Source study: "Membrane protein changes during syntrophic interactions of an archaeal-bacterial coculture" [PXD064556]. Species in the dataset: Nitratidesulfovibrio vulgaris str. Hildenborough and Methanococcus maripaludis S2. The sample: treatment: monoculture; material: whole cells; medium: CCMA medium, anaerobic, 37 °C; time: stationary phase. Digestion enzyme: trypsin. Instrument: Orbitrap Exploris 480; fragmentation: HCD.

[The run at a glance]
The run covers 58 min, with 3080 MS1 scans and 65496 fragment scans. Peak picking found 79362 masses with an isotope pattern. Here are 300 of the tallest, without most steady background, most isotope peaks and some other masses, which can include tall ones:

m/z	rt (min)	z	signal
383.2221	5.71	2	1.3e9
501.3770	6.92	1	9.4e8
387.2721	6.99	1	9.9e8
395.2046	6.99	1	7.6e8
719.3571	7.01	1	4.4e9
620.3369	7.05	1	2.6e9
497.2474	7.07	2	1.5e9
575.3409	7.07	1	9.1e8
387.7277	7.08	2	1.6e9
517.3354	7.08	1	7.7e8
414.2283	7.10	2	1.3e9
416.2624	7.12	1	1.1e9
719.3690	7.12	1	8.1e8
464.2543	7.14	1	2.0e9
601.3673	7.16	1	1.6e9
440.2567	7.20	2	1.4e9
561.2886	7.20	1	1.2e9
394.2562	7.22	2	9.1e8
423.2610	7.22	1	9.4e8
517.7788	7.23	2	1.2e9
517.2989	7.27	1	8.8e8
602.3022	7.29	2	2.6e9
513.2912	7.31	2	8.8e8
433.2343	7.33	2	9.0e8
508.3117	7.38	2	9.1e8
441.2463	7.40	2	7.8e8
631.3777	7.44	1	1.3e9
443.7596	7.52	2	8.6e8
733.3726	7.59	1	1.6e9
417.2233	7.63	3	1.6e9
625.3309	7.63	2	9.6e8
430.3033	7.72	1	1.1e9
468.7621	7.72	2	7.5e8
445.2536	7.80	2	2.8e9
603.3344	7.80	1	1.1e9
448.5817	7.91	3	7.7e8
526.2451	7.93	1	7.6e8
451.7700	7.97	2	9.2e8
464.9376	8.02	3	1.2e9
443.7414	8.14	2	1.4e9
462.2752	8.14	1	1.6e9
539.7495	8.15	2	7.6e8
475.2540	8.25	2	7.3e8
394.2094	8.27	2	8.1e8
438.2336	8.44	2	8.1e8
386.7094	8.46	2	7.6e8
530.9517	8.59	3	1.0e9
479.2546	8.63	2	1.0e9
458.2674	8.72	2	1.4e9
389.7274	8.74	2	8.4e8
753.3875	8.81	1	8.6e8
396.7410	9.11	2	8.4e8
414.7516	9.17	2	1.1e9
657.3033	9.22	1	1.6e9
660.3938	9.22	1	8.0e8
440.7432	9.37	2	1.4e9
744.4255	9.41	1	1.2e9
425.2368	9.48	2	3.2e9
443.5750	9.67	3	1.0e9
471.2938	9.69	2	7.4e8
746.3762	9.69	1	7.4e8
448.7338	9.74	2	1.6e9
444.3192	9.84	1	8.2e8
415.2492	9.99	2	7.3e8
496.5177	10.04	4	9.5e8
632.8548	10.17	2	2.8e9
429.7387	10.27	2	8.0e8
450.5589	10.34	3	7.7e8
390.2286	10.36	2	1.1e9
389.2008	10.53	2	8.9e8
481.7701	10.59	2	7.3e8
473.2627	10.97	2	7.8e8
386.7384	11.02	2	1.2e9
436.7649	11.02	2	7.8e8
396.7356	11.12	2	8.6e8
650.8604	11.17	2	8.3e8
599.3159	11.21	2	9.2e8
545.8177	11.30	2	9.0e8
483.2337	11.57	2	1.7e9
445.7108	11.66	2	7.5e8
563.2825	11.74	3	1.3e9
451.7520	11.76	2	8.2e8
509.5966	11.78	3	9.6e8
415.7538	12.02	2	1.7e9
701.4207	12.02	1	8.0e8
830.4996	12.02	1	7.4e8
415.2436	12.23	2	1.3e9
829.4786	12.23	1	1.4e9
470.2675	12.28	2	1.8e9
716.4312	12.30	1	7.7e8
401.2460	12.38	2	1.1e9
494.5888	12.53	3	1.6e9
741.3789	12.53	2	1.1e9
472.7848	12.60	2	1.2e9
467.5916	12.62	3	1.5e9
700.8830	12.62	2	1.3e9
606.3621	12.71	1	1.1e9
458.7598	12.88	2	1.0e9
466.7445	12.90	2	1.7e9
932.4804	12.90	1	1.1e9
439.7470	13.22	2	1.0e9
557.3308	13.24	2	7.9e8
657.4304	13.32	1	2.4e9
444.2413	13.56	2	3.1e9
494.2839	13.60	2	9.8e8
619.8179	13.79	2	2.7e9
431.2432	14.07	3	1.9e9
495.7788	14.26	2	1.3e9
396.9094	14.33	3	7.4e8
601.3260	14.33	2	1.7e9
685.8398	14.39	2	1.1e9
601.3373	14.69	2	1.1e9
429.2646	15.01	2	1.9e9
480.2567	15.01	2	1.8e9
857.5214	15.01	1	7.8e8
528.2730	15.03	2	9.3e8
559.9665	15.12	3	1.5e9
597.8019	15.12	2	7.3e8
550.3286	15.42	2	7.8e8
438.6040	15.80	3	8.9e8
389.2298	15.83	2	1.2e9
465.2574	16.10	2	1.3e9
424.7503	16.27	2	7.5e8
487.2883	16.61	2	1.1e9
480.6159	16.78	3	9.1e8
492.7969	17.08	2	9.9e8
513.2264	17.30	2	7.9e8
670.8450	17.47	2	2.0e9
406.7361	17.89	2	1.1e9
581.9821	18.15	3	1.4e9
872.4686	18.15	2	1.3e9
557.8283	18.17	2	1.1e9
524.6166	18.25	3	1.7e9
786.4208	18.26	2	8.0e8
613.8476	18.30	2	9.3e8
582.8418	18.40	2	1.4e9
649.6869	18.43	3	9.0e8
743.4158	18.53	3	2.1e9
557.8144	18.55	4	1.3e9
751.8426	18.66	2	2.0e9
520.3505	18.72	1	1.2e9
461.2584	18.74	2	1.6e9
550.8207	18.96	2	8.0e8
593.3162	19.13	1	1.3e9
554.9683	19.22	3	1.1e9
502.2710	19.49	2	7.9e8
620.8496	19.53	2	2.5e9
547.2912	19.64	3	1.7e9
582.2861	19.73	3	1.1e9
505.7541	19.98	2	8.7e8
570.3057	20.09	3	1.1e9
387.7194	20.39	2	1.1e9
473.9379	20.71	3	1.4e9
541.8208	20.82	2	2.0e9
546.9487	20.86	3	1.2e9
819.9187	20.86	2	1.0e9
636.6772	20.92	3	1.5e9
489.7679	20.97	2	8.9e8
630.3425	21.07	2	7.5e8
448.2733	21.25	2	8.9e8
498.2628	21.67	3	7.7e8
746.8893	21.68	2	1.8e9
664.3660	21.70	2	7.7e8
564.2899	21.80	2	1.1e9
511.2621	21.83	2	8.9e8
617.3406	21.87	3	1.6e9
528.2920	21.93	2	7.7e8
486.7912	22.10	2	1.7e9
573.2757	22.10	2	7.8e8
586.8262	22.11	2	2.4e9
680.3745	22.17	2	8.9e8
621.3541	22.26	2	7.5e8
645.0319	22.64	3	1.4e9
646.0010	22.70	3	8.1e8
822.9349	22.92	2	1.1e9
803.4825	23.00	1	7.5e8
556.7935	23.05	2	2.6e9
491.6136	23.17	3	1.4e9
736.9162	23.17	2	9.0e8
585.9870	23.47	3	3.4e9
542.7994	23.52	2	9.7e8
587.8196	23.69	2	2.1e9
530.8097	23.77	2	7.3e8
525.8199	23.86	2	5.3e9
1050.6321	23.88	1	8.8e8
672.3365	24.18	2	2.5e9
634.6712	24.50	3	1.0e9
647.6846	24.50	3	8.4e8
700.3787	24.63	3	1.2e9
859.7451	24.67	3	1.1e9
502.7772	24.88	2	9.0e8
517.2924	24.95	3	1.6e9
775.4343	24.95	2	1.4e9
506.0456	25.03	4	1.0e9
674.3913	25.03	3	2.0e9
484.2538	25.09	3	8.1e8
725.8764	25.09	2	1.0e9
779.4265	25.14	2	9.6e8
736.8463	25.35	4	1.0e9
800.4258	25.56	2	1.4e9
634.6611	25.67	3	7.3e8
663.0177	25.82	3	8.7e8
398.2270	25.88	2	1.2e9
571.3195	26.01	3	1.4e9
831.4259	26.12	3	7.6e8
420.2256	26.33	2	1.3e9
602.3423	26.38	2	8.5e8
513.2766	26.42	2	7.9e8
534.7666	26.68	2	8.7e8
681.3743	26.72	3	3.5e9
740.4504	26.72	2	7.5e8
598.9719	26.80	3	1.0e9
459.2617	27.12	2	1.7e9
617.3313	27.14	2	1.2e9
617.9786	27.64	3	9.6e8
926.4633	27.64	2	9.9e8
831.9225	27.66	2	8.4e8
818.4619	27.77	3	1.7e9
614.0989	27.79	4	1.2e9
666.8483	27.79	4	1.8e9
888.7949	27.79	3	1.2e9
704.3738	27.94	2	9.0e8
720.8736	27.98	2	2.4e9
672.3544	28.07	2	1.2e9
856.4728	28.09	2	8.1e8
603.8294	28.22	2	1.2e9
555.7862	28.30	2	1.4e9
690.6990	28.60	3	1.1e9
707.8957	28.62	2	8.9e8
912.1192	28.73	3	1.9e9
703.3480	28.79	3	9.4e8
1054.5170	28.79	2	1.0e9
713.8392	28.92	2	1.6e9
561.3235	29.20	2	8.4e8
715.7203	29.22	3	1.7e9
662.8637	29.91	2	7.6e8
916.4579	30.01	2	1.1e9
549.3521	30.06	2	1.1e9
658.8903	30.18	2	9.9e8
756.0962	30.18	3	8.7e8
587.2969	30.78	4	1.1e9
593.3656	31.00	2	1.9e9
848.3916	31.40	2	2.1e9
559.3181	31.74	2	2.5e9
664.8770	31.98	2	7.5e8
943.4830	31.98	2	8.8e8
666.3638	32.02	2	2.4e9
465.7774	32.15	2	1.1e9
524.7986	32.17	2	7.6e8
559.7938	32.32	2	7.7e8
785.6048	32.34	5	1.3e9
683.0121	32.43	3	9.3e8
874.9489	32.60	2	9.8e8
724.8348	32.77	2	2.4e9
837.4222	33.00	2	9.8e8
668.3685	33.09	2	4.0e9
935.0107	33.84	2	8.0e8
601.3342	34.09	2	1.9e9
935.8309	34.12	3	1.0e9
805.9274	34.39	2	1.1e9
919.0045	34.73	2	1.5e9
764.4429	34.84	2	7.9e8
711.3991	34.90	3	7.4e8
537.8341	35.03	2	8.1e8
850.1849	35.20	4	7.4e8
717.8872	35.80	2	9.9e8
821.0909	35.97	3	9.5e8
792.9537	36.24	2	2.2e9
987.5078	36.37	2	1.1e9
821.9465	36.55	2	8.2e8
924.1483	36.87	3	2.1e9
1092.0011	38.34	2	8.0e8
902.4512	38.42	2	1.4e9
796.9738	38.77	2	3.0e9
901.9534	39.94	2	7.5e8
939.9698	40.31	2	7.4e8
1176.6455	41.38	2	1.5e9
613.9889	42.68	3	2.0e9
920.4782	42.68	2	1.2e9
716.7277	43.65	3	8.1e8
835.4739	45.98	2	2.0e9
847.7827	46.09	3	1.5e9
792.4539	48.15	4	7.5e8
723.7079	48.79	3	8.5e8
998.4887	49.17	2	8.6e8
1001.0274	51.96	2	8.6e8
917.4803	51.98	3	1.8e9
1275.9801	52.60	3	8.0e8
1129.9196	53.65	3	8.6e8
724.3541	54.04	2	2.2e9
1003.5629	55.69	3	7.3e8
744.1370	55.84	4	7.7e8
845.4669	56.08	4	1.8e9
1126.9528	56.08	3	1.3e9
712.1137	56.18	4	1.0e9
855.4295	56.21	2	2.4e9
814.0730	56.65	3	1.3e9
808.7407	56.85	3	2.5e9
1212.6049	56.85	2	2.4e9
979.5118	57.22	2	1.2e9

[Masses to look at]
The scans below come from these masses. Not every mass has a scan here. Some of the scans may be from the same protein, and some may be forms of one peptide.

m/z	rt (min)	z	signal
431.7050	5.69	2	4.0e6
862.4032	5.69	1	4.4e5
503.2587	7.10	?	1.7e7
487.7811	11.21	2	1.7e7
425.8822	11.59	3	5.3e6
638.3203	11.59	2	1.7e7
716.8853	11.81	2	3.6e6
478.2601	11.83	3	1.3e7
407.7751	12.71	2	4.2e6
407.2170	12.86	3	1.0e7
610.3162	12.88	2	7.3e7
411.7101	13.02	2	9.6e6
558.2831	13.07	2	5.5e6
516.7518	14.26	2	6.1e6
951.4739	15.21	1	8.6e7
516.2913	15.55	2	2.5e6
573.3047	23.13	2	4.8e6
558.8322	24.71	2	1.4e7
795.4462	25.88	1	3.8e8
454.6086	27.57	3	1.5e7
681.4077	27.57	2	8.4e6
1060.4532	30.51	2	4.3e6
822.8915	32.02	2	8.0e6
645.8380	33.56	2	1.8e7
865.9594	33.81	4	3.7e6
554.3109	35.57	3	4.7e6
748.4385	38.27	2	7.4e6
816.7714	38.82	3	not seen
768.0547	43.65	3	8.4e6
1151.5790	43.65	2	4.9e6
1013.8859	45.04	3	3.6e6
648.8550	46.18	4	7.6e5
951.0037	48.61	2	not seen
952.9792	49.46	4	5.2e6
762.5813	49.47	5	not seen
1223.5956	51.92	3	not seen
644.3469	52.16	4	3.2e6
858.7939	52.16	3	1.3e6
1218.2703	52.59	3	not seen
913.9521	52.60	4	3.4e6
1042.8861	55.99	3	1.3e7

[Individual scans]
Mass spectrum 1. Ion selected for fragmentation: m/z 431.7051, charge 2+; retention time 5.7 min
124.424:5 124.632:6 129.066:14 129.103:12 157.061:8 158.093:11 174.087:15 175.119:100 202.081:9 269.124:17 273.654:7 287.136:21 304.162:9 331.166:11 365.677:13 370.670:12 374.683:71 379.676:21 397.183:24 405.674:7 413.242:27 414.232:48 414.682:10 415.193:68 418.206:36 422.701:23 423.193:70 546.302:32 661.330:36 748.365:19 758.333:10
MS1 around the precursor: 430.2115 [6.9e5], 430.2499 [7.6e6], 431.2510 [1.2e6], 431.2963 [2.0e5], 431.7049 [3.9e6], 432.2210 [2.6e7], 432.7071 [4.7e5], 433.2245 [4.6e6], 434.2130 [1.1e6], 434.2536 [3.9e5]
Peptide call: NSDKNER
Match confidence: 99%
Annotation: y1 +R 175.119, y2 +E 304.162, y3 +N 418.206, y4 +K 546.302, y4++ 273.654, y5 +D 661.330, y5++ 331.166, y6 +S 748.365, y6++ 374.683, b2 +NS 202.081, y1-NH3 158.093, y2-NH3 287.136, y6-H2O++ 365.677, a2 174.087, precursor-H2O++ 422.701, precursor-NH3++ 423.193

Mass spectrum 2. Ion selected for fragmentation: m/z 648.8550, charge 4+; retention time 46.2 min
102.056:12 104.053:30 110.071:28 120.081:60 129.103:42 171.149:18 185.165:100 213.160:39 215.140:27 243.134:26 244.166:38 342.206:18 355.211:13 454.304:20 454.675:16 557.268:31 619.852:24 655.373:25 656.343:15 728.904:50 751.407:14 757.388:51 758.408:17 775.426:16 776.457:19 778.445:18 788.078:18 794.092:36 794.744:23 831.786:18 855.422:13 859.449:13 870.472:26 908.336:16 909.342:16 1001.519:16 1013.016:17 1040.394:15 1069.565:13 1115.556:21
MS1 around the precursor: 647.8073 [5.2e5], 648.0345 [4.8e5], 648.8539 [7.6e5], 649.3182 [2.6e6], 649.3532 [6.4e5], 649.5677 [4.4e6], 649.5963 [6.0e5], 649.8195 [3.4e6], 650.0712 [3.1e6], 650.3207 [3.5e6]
Peptide call: VLEIIGHLITMEKNMLTVSDAHK
Match confidence: 99%
Annotation: y3 +AHK 355.211, y5 +SD 557.268, y6 +V 656.343, y7 +T 757.388, y8 +L 870.472, y9 +M 1001.519, y10 +N 1115.556, y15++ 859.449, y18++ +GHL 1013.016, y19++ +I 1069.565, y21+++ +EI 794.092, y22+++ +L 831.786, b2 +VL 213.160, b3 +E 342.206, y1-H2O 129.103, a2 185.165, int IT 215.140, int LE 243.134, imm E 102.056, imm M 104.053, imm H 110.071

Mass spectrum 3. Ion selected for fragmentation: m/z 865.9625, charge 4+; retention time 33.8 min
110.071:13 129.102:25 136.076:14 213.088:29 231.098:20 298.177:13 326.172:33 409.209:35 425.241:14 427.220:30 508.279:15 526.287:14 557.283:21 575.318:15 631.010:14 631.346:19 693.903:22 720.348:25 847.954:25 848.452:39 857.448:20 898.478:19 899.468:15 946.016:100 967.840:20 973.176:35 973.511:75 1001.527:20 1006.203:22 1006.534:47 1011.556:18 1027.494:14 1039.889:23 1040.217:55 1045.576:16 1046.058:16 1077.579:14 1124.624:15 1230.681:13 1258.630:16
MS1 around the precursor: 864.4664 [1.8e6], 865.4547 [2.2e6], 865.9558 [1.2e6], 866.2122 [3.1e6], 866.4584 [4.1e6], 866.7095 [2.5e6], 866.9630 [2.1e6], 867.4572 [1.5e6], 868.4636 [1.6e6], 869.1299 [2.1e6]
Peptide call: ETLTVGYTHLQQAQPVTFGHQILSHVSAIER
Match confidence: 90%
Annotation: y5 575.318, y8 +SHV 898.478, y9 +L 1011.556, y15++ 847.954, y17++ +PV 946.016, y17+++ 631.010, y19++ +AQ 1045.576, y26+++ 973.176, y27+++ +V 1006.203, y28+++ +T 1039.889, y29+++ +L 1077.579, b2 +ET 231.098, y18-NH3++ 1001.527, b2-H2O 213.088, b3-H2O 326.172, b4-H2O 427.220, b5-H2O 526.287, int PVT 298.177, imm H 110.071, imm Y 136.076, y17+++ isotope 631.346, y15++ isotope 848.452, y26+++ isotope 973.511, y27+++ isotope 1006.534, y28+++ isotope 1040.217

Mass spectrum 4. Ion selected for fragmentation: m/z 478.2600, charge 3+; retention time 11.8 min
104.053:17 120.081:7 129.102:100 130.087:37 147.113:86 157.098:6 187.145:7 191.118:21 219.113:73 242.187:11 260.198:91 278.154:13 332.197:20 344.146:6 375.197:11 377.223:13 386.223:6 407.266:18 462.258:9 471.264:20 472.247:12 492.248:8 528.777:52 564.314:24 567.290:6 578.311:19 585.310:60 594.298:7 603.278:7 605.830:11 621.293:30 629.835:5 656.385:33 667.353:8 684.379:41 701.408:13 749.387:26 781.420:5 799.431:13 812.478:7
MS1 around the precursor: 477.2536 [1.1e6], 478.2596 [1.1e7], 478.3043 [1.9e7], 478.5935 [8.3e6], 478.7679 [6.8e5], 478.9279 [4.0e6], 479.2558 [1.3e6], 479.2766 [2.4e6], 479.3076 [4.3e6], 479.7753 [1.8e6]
Peptide call: GRLGSNVKEDVMK
Match confidence: 99%
Annotation: y1 +K 147.113, y2 +M 278.154, y3 +V 377.223, y4 +D 492.248, y5 +E 621.293, y6 +K 749.387, y6++ 375.197, b5 471.264, b6 +N 585.310, b7 +V 684.379, b8 +K 812.478, b10++ +ED 528.777, b11++ +V 578.311, y1-H2O 129.102, y1-NH3 130.087, y5-H2O 603.278, b7-NH3 667.353, b9-H2O++ 462.258, a7 656.385, int EDV 344.146, imm M 104.053

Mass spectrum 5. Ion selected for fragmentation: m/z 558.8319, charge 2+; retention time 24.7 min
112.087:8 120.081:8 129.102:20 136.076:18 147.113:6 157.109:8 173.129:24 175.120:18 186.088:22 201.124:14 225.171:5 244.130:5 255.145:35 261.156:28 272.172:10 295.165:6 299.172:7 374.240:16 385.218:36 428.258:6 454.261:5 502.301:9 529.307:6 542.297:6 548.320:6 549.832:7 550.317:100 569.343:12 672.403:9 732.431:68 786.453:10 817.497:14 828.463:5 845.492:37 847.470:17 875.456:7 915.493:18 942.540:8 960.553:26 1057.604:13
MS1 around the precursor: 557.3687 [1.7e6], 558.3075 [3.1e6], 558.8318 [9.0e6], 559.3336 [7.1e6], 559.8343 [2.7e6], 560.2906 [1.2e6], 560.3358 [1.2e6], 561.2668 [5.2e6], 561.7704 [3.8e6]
Peptide call: no reliable match

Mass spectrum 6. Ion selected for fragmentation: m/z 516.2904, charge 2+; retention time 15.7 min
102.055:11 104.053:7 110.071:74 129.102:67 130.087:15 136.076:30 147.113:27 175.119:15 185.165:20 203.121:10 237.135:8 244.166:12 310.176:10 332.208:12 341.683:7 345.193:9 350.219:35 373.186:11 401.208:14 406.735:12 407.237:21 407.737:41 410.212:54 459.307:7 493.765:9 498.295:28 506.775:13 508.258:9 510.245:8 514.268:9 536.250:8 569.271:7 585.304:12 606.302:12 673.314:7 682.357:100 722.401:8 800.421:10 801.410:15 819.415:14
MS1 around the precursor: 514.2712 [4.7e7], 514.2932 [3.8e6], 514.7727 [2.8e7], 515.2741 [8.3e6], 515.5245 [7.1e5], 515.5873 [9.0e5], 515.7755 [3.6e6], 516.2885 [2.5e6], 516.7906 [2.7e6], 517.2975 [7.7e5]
Peptide call: LVHPAGFYK
Match confidence: 99%
Annotation: y1 +K 147.113, y2 +Y 310.176, y4 +GF 514.268, y5 +A 585.304, y6 +P 682.357, y6++ 341.683, y7 +H 819.415, y7++ 410.212, b3 +LVH 350.219, b7 722.401, y1-H2O 129.102, y1-NH3 130.087, b3-H2O 332.208, a2 185.165, int VH 237.135, int PAGF 373.186, int PAGFY 536.250, imm H 110.071, imm Y 136.076

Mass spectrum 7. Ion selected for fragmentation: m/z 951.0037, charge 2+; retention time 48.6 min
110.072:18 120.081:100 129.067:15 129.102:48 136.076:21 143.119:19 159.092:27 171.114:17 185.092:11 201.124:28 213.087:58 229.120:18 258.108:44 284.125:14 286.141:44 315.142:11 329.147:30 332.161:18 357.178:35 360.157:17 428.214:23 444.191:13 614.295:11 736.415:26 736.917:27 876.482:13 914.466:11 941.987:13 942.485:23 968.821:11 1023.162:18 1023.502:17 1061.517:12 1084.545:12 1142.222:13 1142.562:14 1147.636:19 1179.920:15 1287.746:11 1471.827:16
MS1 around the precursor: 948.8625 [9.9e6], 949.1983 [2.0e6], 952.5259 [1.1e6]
Peptide call: DISNPGGLGTLGMLLEVSK
Match confidence: 60%
Annotation: y8 876.482, y11 +GTL 1147.636, y15 1471.827, y15++ 736.415, b2 +DI 229.120, y1-H2O 129.102, a2 201.124, precursor-H2O++ 941.987, precursor-NH3++ 942.485, y15++ isotope 736.917

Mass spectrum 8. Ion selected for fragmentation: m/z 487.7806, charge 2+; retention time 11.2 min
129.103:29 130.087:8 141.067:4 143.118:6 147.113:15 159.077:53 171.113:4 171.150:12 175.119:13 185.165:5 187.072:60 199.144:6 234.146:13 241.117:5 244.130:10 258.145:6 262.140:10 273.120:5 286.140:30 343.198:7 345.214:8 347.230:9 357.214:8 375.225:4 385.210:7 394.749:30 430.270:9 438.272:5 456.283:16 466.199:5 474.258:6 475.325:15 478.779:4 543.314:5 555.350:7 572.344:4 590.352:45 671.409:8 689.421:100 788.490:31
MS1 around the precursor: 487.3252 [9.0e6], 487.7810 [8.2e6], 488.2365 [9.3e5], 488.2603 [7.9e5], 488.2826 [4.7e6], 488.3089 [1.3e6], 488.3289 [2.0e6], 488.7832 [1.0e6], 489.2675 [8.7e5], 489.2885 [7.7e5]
Peptide call: DAVVDKISK
Match confidence: 99%
Annotation: y1 +K 147.113, y2 +S 234.146, y3 +I 347.230, y4 +K 475.325, y5 +D 590.352, y6 +V 689.421, y6++ 345.214, y7 +V 788.490, y7++ 394.749, y8++ +A 430.270, b2 +DA 187.072, b3 +V 286.140, b4 +V 385.210, y1-H2O 129.103, y1-NH3 130.087, y5-H2O 572.344, y6-H2O 671.409, a2 159.077, a3 258.145, a4 357.214, precursor-H2O++ 478.779, int AV-CO 143.118, int AV 171.113, int VV-CO 171.150, int VV 199.144, int DK 244.130, int VDK 343.198, int VDKI 456.283

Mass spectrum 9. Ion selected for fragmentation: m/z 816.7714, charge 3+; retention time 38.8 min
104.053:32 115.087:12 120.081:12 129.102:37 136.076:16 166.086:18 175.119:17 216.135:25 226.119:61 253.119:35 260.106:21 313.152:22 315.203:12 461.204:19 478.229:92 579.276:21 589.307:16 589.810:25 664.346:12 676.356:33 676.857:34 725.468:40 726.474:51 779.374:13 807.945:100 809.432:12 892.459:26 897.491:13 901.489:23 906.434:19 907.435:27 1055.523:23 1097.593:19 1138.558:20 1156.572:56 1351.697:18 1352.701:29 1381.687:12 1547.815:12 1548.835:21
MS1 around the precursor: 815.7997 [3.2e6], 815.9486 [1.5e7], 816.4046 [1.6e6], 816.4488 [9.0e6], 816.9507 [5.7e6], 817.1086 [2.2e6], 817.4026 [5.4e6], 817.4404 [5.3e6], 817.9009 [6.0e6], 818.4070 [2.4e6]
Peptide call: GAMVDVSKIPVPEDISLNHWLK
Match confidence: 60%
Annotation: y7 897.491, y11 1351.697, y11++ 676.356, y13 +PV 1547.815, b3 +GAM 260.106, b9 901.489, b11 +PV 1097.593, y1-H2O 129.102, b12-NH3++ 589.307, imm M 104.053, y11++ isotope 676.857, y11 isotope 1352.701

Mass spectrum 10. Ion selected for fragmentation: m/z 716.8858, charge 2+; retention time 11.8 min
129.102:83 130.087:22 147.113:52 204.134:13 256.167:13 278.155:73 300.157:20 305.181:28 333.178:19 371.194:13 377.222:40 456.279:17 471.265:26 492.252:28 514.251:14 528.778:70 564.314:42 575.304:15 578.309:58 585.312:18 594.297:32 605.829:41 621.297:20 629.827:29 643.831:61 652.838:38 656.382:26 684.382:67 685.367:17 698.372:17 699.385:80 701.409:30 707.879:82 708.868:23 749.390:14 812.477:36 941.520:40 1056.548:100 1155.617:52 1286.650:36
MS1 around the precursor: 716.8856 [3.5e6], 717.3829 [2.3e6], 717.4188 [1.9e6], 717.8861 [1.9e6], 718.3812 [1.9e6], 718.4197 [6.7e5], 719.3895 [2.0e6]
Same neutral mass as scan 4, at another charge and at about the same time. Shared peaks include that scan's b10++, b11++, y1, y2, y3, y4, y5 and y6.
Peptide call: GRLGSNVKEDVMK
Match confidence: 99%
Annotation: y1 +K 147.113, y2 +M 278.155, y3 +V 377.222, y4 +D 492.252, y5 +E 621.297, y6 +K 749.390, b5 471.265, b6 +N 585.312, b7 +V 684.382, b8 +K 812.477, b9 +E 941.520, b10 +D 1056.548, b10++ 528.778, b11 +V 1155.617, b11++ 578.309, b12 +M 1286.650, b12++ 643.831, y1-H2O 129.102, y1-NH3 130.087, a7 656.382, precursor-H2O++ 707.879

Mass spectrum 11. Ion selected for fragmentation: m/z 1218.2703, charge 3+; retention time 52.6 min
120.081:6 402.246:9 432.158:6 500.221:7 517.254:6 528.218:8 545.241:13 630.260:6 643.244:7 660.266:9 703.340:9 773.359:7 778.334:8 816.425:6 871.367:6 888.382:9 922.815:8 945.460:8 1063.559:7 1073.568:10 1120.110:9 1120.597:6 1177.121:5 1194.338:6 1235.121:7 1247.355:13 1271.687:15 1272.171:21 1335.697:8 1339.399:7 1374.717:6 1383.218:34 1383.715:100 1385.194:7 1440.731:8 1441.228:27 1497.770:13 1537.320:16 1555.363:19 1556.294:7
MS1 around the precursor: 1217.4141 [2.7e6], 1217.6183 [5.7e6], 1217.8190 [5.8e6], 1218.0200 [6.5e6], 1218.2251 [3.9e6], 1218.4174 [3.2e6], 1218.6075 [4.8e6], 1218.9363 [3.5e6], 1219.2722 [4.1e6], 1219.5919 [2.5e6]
Peptide call: GMENLDLDPSLDDIHMVIESELIKELGEDVAGR
Match confidence: 90%
Annotation: y4 402.246, y7 +GED 703.340, y8 +L 816.425, y9 +E 945.460, y10 +K 1073.568, y21++ 1177.121, y25++ 1383.218, y26++ +D 1440.731, b4 432.158, b5 +L 545.241, b6 +D 660.266, b7 +L 773.359, b8 +D 888.382, y14-H2O 1497.770, y25-NH3++ 1374.717, b5-NH3 528.218, b6-NH3 643.244, b8-NH3 871.367, y25++ isotope 1383.715, y26++ isotope 1441.228

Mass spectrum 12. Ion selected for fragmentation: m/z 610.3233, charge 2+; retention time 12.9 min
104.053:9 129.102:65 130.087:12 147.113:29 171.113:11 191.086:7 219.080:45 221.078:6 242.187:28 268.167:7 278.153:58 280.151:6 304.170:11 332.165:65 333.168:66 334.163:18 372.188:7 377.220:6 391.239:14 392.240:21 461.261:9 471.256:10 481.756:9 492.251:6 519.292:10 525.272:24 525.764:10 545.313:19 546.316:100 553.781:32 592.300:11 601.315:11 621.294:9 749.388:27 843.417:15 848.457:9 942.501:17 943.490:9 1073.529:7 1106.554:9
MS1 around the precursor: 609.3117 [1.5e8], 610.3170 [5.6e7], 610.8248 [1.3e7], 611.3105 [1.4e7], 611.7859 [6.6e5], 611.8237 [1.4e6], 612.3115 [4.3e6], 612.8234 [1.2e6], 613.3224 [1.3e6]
Compared with scan 10, this peptide measures about 213.12 Da lighter. Recurring here: that scan's y1, y2, y3, y4, y5 and y6. Moved by the same mass: scan 10's b6 to 372.188 (b4 here), b7 to 471.256 (b5 here), b10 to 843.417 (b8 here), b11 to 942.501 (b9 here), b12 to 1073.529 (b10 here).
Peptide call: LGSNVKEDVMK
Match confidence: 99%
Annotation: y1 +K 147.113, y2 +M 278.153, y3 +V 377.220, y4 +D 492.251, y5 +E 621.294, y6 +K 749.388, y7 +V 848.457, y8++ +N 481.756, y9++ +S 525.272, y10 +G 1106.554, y10++ 553.781, b2 +LG 171.113, b4 +SN 372.188, b5 +V 471.256, b8 +KED 843.417, b9 +V 942.501, b10 +M 1073.529, y1-H2O 129.102, y1-NH3 130.087, precursor-H2O++ 601.315, imm M 104.053

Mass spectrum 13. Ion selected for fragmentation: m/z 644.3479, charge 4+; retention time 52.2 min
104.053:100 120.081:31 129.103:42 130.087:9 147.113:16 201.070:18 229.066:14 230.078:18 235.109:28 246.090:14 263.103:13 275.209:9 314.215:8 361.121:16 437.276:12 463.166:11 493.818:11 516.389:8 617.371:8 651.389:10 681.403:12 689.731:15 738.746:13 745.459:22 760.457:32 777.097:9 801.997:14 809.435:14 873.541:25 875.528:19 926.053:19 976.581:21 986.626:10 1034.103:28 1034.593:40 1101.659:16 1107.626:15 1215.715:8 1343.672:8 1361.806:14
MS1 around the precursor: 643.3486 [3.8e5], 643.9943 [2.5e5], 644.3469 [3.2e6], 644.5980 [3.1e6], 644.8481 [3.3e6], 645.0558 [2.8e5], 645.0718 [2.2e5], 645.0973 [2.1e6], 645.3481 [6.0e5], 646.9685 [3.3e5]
Peptide call: MNDFDTTFIKFLDILDEKLKK
Match confidence: 99%
Annotation: y1 +K 147.113, y2 +K 275.209, y4 +KL 516.389, y6 +DE 760.457, y7 +L 873.541, y7++ 437.276, y8 +I 986.626, y8++ 493.818, y9 +D 1101.659, y11 +FL 1361.806, y11++ 681.403, y12++ +K 745.459, y13++ +I 801.997, y14++ +F 875.528, y15++ +T 926.053, y16++ +T 976.581, y16+++ 651.389, y17++ +D 1034.103, y17+++ 689.731, y18++ +F 1107.626, y18+++ 738.746, y19+++ +D 777.097, b2 +MN 246.090, b3 +D 361.121, y1-H2O 129.103, y1-NH3 130.087, y5-H2O++ 314.215, b2-NH3 229.066, int ND 230.078, int DF-CO 235.109, int DF 263.103, imm M 104.053, imm F 120.081

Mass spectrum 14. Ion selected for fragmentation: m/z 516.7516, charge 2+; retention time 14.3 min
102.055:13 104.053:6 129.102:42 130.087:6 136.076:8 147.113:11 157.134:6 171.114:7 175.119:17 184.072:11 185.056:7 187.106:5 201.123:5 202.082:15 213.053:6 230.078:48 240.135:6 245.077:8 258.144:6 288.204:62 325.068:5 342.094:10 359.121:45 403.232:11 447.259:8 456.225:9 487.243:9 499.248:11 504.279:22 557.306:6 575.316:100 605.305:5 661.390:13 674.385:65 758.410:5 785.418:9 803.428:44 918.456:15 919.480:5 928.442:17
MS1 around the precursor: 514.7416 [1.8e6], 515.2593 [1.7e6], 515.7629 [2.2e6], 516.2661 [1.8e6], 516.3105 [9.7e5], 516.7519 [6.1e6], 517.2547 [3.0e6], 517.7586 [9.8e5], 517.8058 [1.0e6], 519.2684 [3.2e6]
Peptide call: NDEVATDLR
Match confidence: 99%
Annotation: y1 +R 175.119, y2 +L 288.204, y3 +D 403.232, y4 +T 504.279, y5 +A 575.316, y6 +V 674.385, y7 +E 803.428, y8 +D 918.456, b2 +ND 230.078, b3 +E 359.121, y5-H2O 557.306, y7-H2O 785.418, b2-NH3 213.053, b3-NH3 342.094, a2 202.082, int VA 171.114, int DE 245.077, imm E 102.055

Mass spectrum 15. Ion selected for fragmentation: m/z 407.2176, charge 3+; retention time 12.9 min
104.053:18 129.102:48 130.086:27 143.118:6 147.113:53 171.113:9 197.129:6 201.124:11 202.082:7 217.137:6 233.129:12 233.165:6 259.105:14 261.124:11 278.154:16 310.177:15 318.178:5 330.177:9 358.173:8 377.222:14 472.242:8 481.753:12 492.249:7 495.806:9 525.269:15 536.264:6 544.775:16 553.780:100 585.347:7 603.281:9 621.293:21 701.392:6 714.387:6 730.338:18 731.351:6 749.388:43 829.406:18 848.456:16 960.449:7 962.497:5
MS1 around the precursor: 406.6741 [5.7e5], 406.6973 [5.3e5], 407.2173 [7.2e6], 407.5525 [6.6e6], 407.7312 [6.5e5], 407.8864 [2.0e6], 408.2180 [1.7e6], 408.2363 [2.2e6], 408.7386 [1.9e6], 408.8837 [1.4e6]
The same neutral mass as scan 12, in a different charge state and at about the same time. Shared peaks include scan 12's y3, y4, y5, y6, y7, y8++, y9++ and y10++.
Peptide call: LGSNVKEDVMK
Match confidence: 99%
Annotation: y1 +K 147.113, y2 +M 278.154, y3 +V 377.222, y4 +D 492.249, y5 +E 621.293, y6 +K 749.388, y7 +V 848.456, y8 +N 962.497, y8++ 481.753, y9++ +S 525.269, y10++ +G 553.780, b2 +LG 171.113, y1-H2O 129.102, y1-NH3 130.086, y2-NH3 261.124, y5-H2O 603.281, y10-H2O++ 544.775, a2 143.118, int SN 202.082, int GSN 259.105, int GSNV 358.173, int VKED 472.242, imm M 104.053

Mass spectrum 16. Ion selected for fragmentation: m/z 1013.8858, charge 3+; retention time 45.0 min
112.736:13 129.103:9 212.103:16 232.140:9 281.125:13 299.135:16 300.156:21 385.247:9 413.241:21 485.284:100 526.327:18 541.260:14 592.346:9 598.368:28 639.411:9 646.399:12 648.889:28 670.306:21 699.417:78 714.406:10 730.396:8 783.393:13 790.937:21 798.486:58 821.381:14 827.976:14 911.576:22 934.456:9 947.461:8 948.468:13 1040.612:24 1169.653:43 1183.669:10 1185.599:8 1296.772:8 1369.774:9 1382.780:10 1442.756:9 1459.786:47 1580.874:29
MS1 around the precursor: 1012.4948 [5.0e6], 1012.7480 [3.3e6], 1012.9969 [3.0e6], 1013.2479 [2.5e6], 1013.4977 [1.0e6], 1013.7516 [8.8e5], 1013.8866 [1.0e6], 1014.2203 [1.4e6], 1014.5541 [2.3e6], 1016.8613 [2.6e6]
Peptide call: LGEILIDKYNSNVPNSIEELVTLPGVGR
Match confidence: 99%
Annotation: y2 +GR 232.140, y5 +PGV 485.284, y6 +L 598.368, y7 +T 699.417, y8 +V 798.486, y9 +L 911.576, y10 +E 1040.612, y11 +E 1169.653, y13 +SI 1369.774, y15 +PN 1580.874, y15++ 790.937, b3 +LGE 300.156, b4 +I 413.241, b5 +L 526.327, b6 +I 639.411, b13 1459.786, b13++ 730.396, b13-NH3 1442.756, a4 385.247, int PN 212.103, int PNS-H2O 281.125, int PNS 299.135, int PNSIE 541.260, int PNSIEE 670.306

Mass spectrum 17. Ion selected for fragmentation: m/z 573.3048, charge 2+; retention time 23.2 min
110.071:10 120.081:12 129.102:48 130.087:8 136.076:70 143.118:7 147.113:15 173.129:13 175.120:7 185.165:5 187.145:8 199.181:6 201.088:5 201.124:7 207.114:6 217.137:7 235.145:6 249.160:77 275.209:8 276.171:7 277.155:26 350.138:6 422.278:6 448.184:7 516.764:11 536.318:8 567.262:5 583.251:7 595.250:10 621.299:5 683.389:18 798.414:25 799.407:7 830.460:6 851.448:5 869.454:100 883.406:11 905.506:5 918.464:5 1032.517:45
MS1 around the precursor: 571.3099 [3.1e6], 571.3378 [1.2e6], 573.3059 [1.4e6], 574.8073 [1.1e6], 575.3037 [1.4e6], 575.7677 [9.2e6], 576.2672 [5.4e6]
Peptide call: IYADFNFKK
Match confidence: 99%
Annotation: y1 +K 147.113, y2 +K 275.209, y3 +F 422.278, y4 +N 536.318, y5 +F 683.389, y6 +D 798.414, y7 +A 869.454, y8 +Y 1032.517, y8++ 516.764, b2 +IY 277.155, y1-H2O 129.102, y1-NH3 130.087, y7-H2O 851.448, a2 249.160, int FK 276.171, int YAD 350.138, int ADFN 448.184, imm F 120.081, imm Y 136.076

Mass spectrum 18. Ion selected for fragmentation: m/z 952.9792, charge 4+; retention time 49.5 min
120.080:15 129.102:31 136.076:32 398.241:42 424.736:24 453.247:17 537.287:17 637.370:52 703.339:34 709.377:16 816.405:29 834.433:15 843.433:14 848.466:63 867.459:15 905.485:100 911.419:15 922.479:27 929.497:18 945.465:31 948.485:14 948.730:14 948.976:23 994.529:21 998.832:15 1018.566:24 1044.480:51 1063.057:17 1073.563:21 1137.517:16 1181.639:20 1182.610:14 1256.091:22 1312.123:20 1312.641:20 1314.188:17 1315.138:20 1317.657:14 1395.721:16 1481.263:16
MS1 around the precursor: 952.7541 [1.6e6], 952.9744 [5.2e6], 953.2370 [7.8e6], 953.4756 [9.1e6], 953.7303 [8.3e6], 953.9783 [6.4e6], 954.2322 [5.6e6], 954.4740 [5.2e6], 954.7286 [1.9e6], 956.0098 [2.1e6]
Relative to scan 11, this peptide measures about 156.10 Da heavier. Shared peaks include that scan's y7, y9 and y10. Moved by the same mass: that scan's b8 to 1044.480 (b9 here).
Peptide call: RGMENLDLDPSLDDIHMVIESELIKELGEDVAGR
Match confidence: 60%
Annotation: y7 703.339, y9 +EL 945.465, y10 +K 1073.563, y10++ 537.287, y18++ 994.529, y19++ +H 1063.057, y25+++ 922.479, b9 1044.480, b16++ 911.419, b23++ 1312.123, precursor-H2O++++ 948.485, precursor-NH3++++ 948.730, precursor-NH3++++ isotope 948.976
Likely co-fragmented peptide: MGPEQVEEVAKKMVEEIKPDFIVYIGPNPAAPGPK (4+), giving y4 398.241, y7 637.370, y9 848.466, y10 905.485, y11 1018.566, y12 1181.639

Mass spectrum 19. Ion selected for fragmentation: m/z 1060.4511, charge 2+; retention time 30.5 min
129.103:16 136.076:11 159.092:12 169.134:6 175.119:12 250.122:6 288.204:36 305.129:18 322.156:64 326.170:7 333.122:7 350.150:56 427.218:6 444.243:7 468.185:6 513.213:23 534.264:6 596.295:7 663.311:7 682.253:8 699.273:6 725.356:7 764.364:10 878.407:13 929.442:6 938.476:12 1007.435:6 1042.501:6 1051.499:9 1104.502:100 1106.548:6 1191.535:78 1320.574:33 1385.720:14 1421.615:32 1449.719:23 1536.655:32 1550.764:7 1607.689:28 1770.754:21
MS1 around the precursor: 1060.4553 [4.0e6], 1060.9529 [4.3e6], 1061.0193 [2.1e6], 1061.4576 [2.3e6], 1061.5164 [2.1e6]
Peptide call: WYYADTESPENTEMDLR
Match confidence: 99%
Annotation: y1 +R 175.119, y2 +L 288.204, y5 +EMD 663.311, y6 +T 764.364, y7 +N 878.407, y9 +PE 1104.502, y10 +S 1191.535, y11 +E 1320.574, y12 +T 1421.615, y13 +D 1536.655, y14 +A 1607.689, y15 +Y 1770.754, b2 +WY 350.150, b3 +Y 513.213, b5 +AD 699.273, a2 322.156, imm Y 136.076, imm W 159.092

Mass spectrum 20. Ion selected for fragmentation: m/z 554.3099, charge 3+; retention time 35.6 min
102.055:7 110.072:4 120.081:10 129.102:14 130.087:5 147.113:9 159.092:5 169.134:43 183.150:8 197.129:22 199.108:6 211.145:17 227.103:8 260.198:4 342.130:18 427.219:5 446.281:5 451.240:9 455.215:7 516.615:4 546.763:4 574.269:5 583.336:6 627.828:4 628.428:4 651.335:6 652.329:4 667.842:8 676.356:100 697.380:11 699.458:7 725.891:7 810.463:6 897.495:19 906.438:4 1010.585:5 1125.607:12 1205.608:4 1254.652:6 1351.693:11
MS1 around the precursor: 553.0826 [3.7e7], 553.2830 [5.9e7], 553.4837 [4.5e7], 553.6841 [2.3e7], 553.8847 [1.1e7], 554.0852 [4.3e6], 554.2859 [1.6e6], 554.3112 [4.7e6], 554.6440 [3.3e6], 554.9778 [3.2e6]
Peptide call: IPVPEDISLNHWLK
Match confidence: 99%
Annotation: y1 +K 147.113, y2 +L 260.198, y3 +W 446.281, y4 +H 583.336, y5 +N 697.380, y6 +L 810.463, y7 +S 897.495, y8 +I 1010.585, y9 +D 1125.607, y10 +E 1254.652, y10++ 627.828, y11 +P 1351.693, y11++ 676.356, y11+++ 451.240, y12++ +V 725.891, y13+++ +P 516.615, b2 +IP 211.145, b6 651.335, y1-H2O 129.102, y1-NH3 130.087, y11-NH3++ 667.842, a2 183.150, int PV-CO 169.134, int PV 197.129, int PE-CO 199.108, int PE 227.103, int PED 342.130, int PEDI 455.215, imm E 102.055, imm H 110.072, imm W 159.092

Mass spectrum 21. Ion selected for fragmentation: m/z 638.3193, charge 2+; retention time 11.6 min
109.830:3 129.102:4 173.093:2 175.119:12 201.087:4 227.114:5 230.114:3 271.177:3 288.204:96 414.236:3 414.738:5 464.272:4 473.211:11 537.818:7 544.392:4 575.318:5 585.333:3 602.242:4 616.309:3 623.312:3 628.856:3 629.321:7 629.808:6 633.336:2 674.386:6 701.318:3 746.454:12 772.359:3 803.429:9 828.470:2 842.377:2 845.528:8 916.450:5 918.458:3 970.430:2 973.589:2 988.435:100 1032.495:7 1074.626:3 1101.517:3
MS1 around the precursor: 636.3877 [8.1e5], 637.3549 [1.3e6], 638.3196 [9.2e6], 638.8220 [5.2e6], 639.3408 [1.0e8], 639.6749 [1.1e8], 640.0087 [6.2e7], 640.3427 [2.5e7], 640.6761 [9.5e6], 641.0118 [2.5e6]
Relative to scan 14, the neutral mass is about 243.14 Da heavier. The peaks in common include scan 14's y1, y2, y5, y6, y7 and y8. Moved by the same mass: scan 14's b2 to 473.211 (b4 here).
Peptide call: SRNDEVATDLR
Match confidence: 99%
Annotation: y1 +R 175.119, y2 +L 288.204, y5 +ATD 575.318, y6 +V 674.386, y7 +E 803.429, y8 +D 918.458, y9 +N 1032.495, b4 473.211, b6 +EV 701.318, b7 +A 772.359, b9 +TD 988.435, b10 +L 1101.517, y2-NH3 271.177, b2-NH3 227.114, b9-H2O 970.430, precursor-H2O++ 629.321, precursor-NH3++ 629.808, int AT 173.093

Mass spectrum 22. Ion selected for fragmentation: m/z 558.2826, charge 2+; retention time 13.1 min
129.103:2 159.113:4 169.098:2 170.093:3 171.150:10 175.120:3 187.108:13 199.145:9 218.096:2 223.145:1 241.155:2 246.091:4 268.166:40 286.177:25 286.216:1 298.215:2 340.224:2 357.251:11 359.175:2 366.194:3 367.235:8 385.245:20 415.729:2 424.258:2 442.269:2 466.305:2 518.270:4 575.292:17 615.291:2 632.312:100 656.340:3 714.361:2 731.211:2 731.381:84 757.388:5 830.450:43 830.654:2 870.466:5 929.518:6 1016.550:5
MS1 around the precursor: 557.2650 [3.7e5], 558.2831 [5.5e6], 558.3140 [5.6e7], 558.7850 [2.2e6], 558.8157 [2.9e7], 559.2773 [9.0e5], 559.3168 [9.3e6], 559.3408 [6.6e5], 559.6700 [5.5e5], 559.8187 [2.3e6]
Peptide call: NMLTVSDAHK
Match confidence: 45%
Annotation: y6 656.340, y7 +T 757.388, y8 +L 870.466, b2 +NM 246.091, b3 +L 359.175, y1-H2O 129.103, a2 218.096
Likely co-fragmented peptide: VSVVVGGGNTAR (2+), giving y1 175.120, b2 187.108, b3 286.177, b4 385.245, y5 518.270, y6 575.292, y7 632.312, y8 731.381, y9 830.450, y10 929.518, y11 1016.550

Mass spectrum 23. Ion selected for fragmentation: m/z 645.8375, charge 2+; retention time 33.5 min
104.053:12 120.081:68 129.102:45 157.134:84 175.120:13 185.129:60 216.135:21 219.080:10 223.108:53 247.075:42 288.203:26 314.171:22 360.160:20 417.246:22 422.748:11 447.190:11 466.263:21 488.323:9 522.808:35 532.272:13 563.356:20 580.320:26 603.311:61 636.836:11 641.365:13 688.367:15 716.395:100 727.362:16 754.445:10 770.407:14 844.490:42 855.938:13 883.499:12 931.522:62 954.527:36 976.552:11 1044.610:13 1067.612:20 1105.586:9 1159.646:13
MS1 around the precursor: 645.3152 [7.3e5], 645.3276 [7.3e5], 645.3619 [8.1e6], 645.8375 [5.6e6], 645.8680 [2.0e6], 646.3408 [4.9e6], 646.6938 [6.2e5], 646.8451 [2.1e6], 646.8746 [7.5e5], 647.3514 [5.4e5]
Peptide call: MDLSKLADELR
Match confidence: 90%
Annotation: y1 +R 175.120, y2 +L 288.203, y3 +E 417.246, y4 +D 532.272, y5 +A 603.311, y6 +L 716.395, y7 +K 844.490, y7++ 422.748, y8 +S 931.522, y8++ 466.263, y9 +L 1044.610, y9++ 522.808, y10++ +D 580.320, b2 +MD 247.075, b3 +L 360.160, b4 +S 447.190, b6 +KL 688.367, a2 219.080, precursor-H2O++ 636.836, int LA-CO 157.134, int LA 185.129, int SK 216.135, imm M 104.053

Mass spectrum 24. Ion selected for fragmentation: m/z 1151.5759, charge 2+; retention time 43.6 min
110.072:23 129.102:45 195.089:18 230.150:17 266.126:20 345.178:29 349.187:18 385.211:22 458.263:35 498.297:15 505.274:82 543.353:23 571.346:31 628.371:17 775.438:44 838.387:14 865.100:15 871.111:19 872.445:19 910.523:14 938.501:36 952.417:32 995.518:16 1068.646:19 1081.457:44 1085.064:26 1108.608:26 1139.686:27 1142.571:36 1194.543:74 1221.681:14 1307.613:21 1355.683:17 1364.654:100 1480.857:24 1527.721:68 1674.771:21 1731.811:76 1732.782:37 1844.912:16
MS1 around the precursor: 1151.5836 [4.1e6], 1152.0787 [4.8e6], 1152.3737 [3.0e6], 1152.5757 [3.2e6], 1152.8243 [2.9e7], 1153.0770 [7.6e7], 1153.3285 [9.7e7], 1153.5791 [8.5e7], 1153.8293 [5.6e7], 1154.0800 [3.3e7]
Peptide call: TKDLLGFYGIIENSMDGVSSR
Match confidence: 99%
Annotation: y3 +SSR 349.187, y5 +GV 505.274, y8 +SMD 838.387, y9 +N 952.417, y10 +E 1081.457, y11 +I 1194.543, y12 +I 1307.613, y13 +G 1364.654, y14 +Y 1527.721, y15 +F 1674.771, y16 +G 1731.811, y17 +L 1844.912, b2 +TK 230.150, b3 +D 345.178, b4 +L 458.263, b5 +L 571.346, b6 +G 628.371, b7 +F 775.438, b8 +Y 938.501, b9 +G 995.518, b10 +I 1108.608, b11 +I 1221.681, a5 543.353, precursor-H2O++ 1142.571

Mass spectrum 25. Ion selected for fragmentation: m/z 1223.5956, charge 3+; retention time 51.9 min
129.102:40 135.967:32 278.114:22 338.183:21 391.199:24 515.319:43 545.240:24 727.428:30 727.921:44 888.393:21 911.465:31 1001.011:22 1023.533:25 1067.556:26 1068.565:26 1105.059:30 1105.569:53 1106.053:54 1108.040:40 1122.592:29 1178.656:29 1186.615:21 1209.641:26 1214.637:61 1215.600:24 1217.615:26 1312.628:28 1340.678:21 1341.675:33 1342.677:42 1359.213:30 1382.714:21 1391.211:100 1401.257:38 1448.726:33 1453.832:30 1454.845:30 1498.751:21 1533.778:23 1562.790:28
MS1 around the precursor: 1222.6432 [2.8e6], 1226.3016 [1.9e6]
Against scan 11, the neutral mass is about 15.98 Da heavier. Recurring here: that scan's b5 and b8. Moved by the same mass, divided by the ion's charge: scan 11's y25++ to 1391.211, y26++ to 1448.726.
Peptide call: GMENLDLDPSLDDIHM(ox)VIESELIKELGEDVAGR
Match confidence: 60%
Annotation: y24++ 1342.677, y25++ +P 1391.211, y26++ +D 1448.726, y28++ +DL 1562.790, b5 545.240, b8 +DLD 888.393, y14-NH3 1498.751, y25-CH4SO++ 1359.213, y25-NH3++ 1382.714, precursor-H2O+++ 1217.615

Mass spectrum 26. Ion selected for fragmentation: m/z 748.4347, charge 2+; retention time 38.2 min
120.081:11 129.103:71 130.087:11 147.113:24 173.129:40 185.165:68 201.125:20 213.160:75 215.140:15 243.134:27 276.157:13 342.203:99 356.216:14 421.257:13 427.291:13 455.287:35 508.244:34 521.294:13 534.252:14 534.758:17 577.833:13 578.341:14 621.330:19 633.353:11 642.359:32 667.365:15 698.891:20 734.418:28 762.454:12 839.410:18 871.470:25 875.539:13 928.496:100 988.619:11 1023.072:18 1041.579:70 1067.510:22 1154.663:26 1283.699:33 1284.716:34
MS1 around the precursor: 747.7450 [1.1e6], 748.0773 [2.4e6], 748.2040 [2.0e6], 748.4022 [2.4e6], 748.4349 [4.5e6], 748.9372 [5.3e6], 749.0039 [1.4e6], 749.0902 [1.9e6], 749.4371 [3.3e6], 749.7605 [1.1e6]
Against scan 2, this peptide measures about 1096.54 Da lighter. Recurring here: scan 2's b2 and b3. Moved by the same mass, divided by the ion's charge: that scan's y19++ to 521.294 (y9++ here).
Peptide call: VLEIIGHLITMEK
Match confidence: 99%
Annotation: y1 +K 147.113, y2 +E 276.157, y4 +TM 508.244, y5 +I 621.330, y6 +L 734.418, y7 +H 871.470, y8 +G 928.496, y9 +I 1041.579, y9++ 521.294, y10 +I 1154.663, y10++ 577.833, y11 +E 1283.699, y11++ 642.359, b2 +VL 213.160, b3 +E 342.203, b4 +I 455.287, b7 +IGH 762.454, b8 +L 875.539, b9 +I 988.619, y1-H2O 129.103, y1-NH3 130.087, y11-H2O++ 633.353, a2 185.165, a4 427.291, int IT 215.140, int LE 243.134, int LEI 356.216, int IIGH 421.257

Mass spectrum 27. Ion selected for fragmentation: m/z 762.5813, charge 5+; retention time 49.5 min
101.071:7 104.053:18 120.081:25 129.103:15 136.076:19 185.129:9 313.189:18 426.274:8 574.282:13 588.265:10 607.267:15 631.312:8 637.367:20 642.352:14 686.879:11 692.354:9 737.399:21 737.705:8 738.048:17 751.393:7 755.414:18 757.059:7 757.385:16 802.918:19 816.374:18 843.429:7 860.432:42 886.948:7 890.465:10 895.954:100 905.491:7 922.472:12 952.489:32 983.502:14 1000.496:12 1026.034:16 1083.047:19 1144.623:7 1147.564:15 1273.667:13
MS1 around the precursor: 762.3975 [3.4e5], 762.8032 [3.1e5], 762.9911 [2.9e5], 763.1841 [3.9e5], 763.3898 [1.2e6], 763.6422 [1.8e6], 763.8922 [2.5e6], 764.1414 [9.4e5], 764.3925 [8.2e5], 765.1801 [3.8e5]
Peptide call: RGMENLDLDPSLDDIHMVIESELIKELGEDVAGR
Match confidence: 60%
Annotation: y25+++ 922.472, b5 588.265, b7 +LD 816.374, b20++ 1147.564, imm M 104.053

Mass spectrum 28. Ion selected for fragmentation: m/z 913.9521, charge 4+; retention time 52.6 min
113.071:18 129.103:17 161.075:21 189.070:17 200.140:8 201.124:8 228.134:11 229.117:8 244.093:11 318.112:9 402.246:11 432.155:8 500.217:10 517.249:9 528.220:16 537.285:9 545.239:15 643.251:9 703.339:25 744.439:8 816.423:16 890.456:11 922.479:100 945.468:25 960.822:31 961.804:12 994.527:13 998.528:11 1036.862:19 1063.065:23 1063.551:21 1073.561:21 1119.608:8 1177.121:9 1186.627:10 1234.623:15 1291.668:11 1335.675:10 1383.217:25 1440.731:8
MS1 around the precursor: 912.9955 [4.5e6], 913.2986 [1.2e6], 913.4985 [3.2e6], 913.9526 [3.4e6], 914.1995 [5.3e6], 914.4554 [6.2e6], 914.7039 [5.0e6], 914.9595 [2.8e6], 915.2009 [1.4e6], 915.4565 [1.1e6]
The same neutral mass as scan 11, in a different charge state and at about the same time. The peaks in common include scan 11's y4, y7, y8, y9, y10, y21++, y25++ and y26++.
Peptide call: GMENLDLDPSLDDIHMVIESELIKELGEDVAGR
Match confidence: 99%
Annotation: y4 402.246, y7 +GED 703.339, y8 +L 816.423, y9 +E 945.468, y10 +K 1073.561, y10++ 537.285, y11 +I 1186.627, y18++ 994.527, y19++ +H 1063.065, y20++ +I 1119.608, y21++ +D 1177.121, y22++ +D 1234.623, y25++ +PSL 1383.217, y25+++ 922.479, y26++ +D 1440.731, y26+++ 960.822, y27+++ +L 998.528, y28+++ +D 1036.862, b2 +GM 189.070, b3 +E 318.112, b4 +N 432.155, b5 +L 545.239, b5-NH3 528.220, b6-NH3 643.251, a2 161.075, a5 517.249, int NL-CO 200.140, int SL 201.124, int NL 228.134, int LD 229.117, int EN 244.093

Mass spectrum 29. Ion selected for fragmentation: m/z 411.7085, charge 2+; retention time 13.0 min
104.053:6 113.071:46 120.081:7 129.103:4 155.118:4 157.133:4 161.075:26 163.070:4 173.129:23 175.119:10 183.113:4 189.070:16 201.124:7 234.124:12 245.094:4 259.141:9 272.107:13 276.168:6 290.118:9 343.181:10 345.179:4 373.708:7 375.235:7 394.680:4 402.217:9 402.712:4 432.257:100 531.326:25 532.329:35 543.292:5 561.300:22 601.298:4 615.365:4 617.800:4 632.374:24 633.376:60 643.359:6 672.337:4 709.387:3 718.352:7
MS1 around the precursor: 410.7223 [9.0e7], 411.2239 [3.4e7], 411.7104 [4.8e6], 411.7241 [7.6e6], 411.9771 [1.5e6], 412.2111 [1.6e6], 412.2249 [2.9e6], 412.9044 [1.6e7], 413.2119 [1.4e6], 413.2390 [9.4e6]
Peptide call: NFEGVTR
Match confidence: 99%
Annotation: y1 +R 175.119, y2 +T 276.168, y3 +V 375.235, y4 +G 432.257, y5 +E 561.300, y2-NH3 259.141, y5-H2O 543.292, b2-NH3 245.094, a2 234.124, imm F 120.081

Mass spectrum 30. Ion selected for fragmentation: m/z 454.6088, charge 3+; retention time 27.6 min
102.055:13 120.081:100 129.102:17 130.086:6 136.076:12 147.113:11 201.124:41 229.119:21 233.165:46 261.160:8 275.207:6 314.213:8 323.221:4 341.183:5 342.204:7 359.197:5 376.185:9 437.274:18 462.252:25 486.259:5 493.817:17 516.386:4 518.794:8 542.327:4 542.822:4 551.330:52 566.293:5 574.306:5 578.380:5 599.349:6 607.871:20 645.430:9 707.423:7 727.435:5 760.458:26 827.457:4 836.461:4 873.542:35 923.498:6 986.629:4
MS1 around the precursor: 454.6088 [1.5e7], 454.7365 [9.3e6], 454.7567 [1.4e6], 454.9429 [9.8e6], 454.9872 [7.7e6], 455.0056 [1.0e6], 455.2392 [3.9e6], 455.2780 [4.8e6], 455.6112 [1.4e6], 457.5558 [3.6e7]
Against scan 13, the neutral mass is about 1212.56 Da lighter. Shared peaks include scan 13's y1, y2, y4, y6, y7, y7++, y8 and y8++.
Peptide call: FLDILDEKLKK
Match confidence: 99%
Annotation: y1 +K 147.113, y2 +K 275.207, y4 +KL 516.386, y5 +E 645.430, y5++ 323.221, y6 +D 760.458, y7 +L 873.542, y7++ 437.274, y8 +I 986.629, y8++ 493.817, y9++ +D 551.330, y10++ +L 607.871, b2 +FL 261.160, b3 +D 376.185, y1-H2O 129.102, y1-NH3 130.086, y5-H2O++ 314.213, y9-H2O++ 542.327, y9-NH3++ 542.822, b10-H2O++ 599.349, a2 233.165, int LD-CO 201.124, int LD 229.119, int LDI 342.204, int LDEK 486.259, imm E 102.055, imm F 120.081
Likely co-fragmented peptide: SGITYEELSEEFKKR (4+), giving y4 578.380, y5 707.423, y6 836.461, y7 923.498

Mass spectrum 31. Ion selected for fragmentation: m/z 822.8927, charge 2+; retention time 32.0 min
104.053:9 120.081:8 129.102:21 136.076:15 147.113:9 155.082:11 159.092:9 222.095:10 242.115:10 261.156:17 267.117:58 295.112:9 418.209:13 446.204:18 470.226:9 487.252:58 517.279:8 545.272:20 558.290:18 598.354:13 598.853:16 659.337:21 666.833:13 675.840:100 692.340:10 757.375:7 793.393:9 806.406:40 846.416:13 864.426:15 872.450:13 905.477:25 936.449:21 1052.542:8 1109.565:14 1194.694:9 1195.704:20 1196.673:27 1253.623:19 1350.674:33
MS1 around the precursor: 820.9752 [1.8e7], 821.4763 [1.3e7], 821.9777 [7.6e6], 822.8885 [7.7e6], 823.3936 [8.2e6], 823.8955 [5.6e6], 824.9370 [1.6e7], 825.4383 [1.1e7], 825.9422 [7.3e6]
Peptide call: MYPGSGFVFTAPENK
Match confidence: 99%
Annotation: y1 +K 147.113, y2 +N 261.156, y4 +PE 487.252, y5 +A 558.290, y6 +T 659.337, y7 +F 806.406, y8 +V 905.477, y9 +F 1052.542, y10 +G 1109.565, y12 +GS 1253.623, y13 +P 1350.674, y13++ 675.840, y14++ +Y 757.375, b2 +MY 295.112, y1-H2O 129.102, y4-NH3 470.226, y13-H2O++ 666.833, a2 267.117, int PG 155.082, int PGS 242.115, int PGSGF 446.204, int PGSGFV 545.272, imm M 104.053, imm F 120.081, imm Y 136.076

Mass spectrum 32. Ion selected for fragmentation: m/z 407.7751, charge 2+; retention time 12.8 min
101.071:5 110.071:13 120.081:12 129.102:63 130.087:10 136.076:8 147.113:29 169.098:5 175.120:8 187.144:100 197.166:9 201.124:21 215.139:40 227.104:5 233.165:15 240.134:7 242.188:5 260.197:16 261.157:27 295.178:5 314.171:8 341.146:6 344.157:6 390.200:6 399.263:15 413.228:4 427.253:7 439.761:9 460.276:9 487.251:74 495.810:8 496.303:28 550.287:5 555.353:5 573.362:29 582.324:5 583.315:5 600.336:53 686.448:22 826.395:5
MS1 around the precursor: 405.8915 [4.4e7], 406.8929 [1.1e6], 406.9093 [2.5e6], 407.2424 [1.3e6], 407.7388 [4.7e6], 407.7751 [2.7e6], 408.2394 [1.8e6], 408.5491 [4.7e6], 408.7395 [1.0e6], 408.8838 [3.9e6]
Peptide call: KIIAELK
Match confidence: 70%
Alternatives: KLIAELK, probability 25%
The sequence fits with Ile and with Leu.
Annotation (first sequence): y1 +K 147.113, y2 +L 260.197, y4 +AE 460.276, y5 +I 573.362, y6 +I 686.448, b2 +KI 242.188, b5 +IAE 555.353, y1-H2O 129.102, y1-NH3 130.087, precursor-NH3++ 399.263

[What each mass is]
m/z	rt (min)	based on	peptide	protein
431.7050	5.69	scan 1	NSDKNER	nth1
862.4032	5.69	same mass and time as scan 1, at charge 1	NSDKNER	nth1
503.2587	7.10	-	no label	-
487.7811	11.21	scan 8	DAVVDKISK	nth1
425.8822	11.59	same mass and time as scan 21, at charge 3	SRNDEVATDLR	argH
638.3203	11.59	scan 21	SRNDEVATDLR	argH
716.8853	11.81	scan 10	GRLGSNVKEDVMK	argH
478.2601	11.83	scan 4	GRLGSNVKEDVMK	argH
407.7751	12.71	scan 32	KIIAELK (I or L uncertain)	argH
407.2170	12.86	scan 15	LGSNVKEDVMK	argH
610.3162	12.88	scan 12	LGSNVKEDVMK	argH
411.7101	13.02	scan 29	NFEGVTR	Methanogenesis marker protein 2 (Q6LX22)
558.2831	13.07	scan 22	NMLTVSDAHK (only a guess)	argH, if the peptide is right
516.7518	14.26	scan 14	NDEVATDLR	argH
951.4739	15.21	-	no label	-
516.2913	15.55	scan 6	LVHPAGFYK	nth1
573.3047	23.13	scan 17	IYADFNFKK	nth1
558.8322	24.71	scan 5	no label	-
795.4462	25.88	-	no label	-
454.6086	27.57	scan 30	FLDILDEKLKK	nth1
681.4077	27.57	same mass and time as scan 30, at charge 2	FLDILDEKLKK	nth1
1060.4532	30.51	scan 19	WYYADTESPENTEMDLR	nth1
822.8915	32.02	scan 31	MYPGSGFVFTAPENK	Methanogenesis marker protein 2 (Q6LX22)
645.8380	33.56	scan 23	MDLSKLADELR	Methanogenesis marker protein 2 (Q6LX22)
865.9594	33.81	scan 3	ETLTVGYTHLQQAQPVTFGHQILSHVSAIER	argH
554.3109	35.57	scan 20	IPVPEDISLNHWLK	Methanogenesis marker protein 2 (Q6LX22)
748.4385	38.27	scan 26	VLEIIGHLITMEK	argH
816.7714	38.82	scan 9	GAMVDVSKIPVPEDISLNHWLK (uncertain)	Methanogenesis marker protein 2 (Q6LX22), if the peptide is right
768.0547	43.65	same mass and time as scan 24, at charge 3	TKDLLGFYGIIENSMDGVSSR	argH
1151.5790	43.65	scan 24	TKDLLGFYGIIENSMDGVSSR	argH
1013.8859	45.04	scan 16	LGEILIDKYNSNVPNSIEELVTLPGVGR	nth1
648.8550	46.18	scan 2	VLEIIGHLITMEKNMLTVSDAHK	argH
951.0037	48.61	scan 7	DISNPGGLGTLGMLLEVSK (uncertain)	Methanogenesis marker protein 2 (Q6LX22), if the peptide is right
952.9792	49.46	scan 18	RGMENLDLDPSLDDIHMVIESELIKELGEDVAGR (uncertain)	argH, if the peptide is right
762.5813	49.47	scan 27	RGMENLDLDPSLDDIHMVIESELIKELGEDVAGR (uncertain)	argH, if the peptide is right
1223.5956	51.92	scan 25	GMENLDLDPSLDDIHM(ox)VIESELIKELGEDVAGR (uncertain)	argH, if the peptide is right
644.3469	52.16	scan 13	MNDFDTTFIKFLDILDEKLKK	nth1
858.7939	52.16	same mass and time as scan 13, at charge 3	MNDFDTTFIKFLDILDEKLKK	nth1
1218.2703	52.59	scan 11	GMENLDLDPSLDDIHMVIESELIKELGEDVAGR	argH
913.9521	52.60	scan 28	GMENLDLDPSLDDIHMVIESELIKELGEDVAGR	argH
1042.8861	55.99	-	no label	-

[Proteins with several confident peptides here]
- Scans 1, 6, 8, 13, 16, 17, 19 and 30: 8 peptides of thymine-DNA glycosylase (nth1, Q6LZT6). These scans cover residues 1-37, 84-92, 101-128, 157-173 and 225-233 of its 356 residues.
- Scans 2, 3, 4, 10, 11, 12, 14, 15, 21, 24, 26, 28 and 32: 10 peptides of Argininosuccinate lyase (argH, O74026). These scans cover residues 7-19, 58-64, 70-102, 108-118, 125-178 and 212-232 of its 481 residues. Scans 18, 22, 25 and 27 may belong here too.
- Scans 20, 23, 29 and 31: 4 peptides of Methanogenesis marker protein 2 (MMP1531, Q6LX22). These scans cover residues 1-18 and 246-274 of its 323 residues. Scans 7 and 9 may belong here too.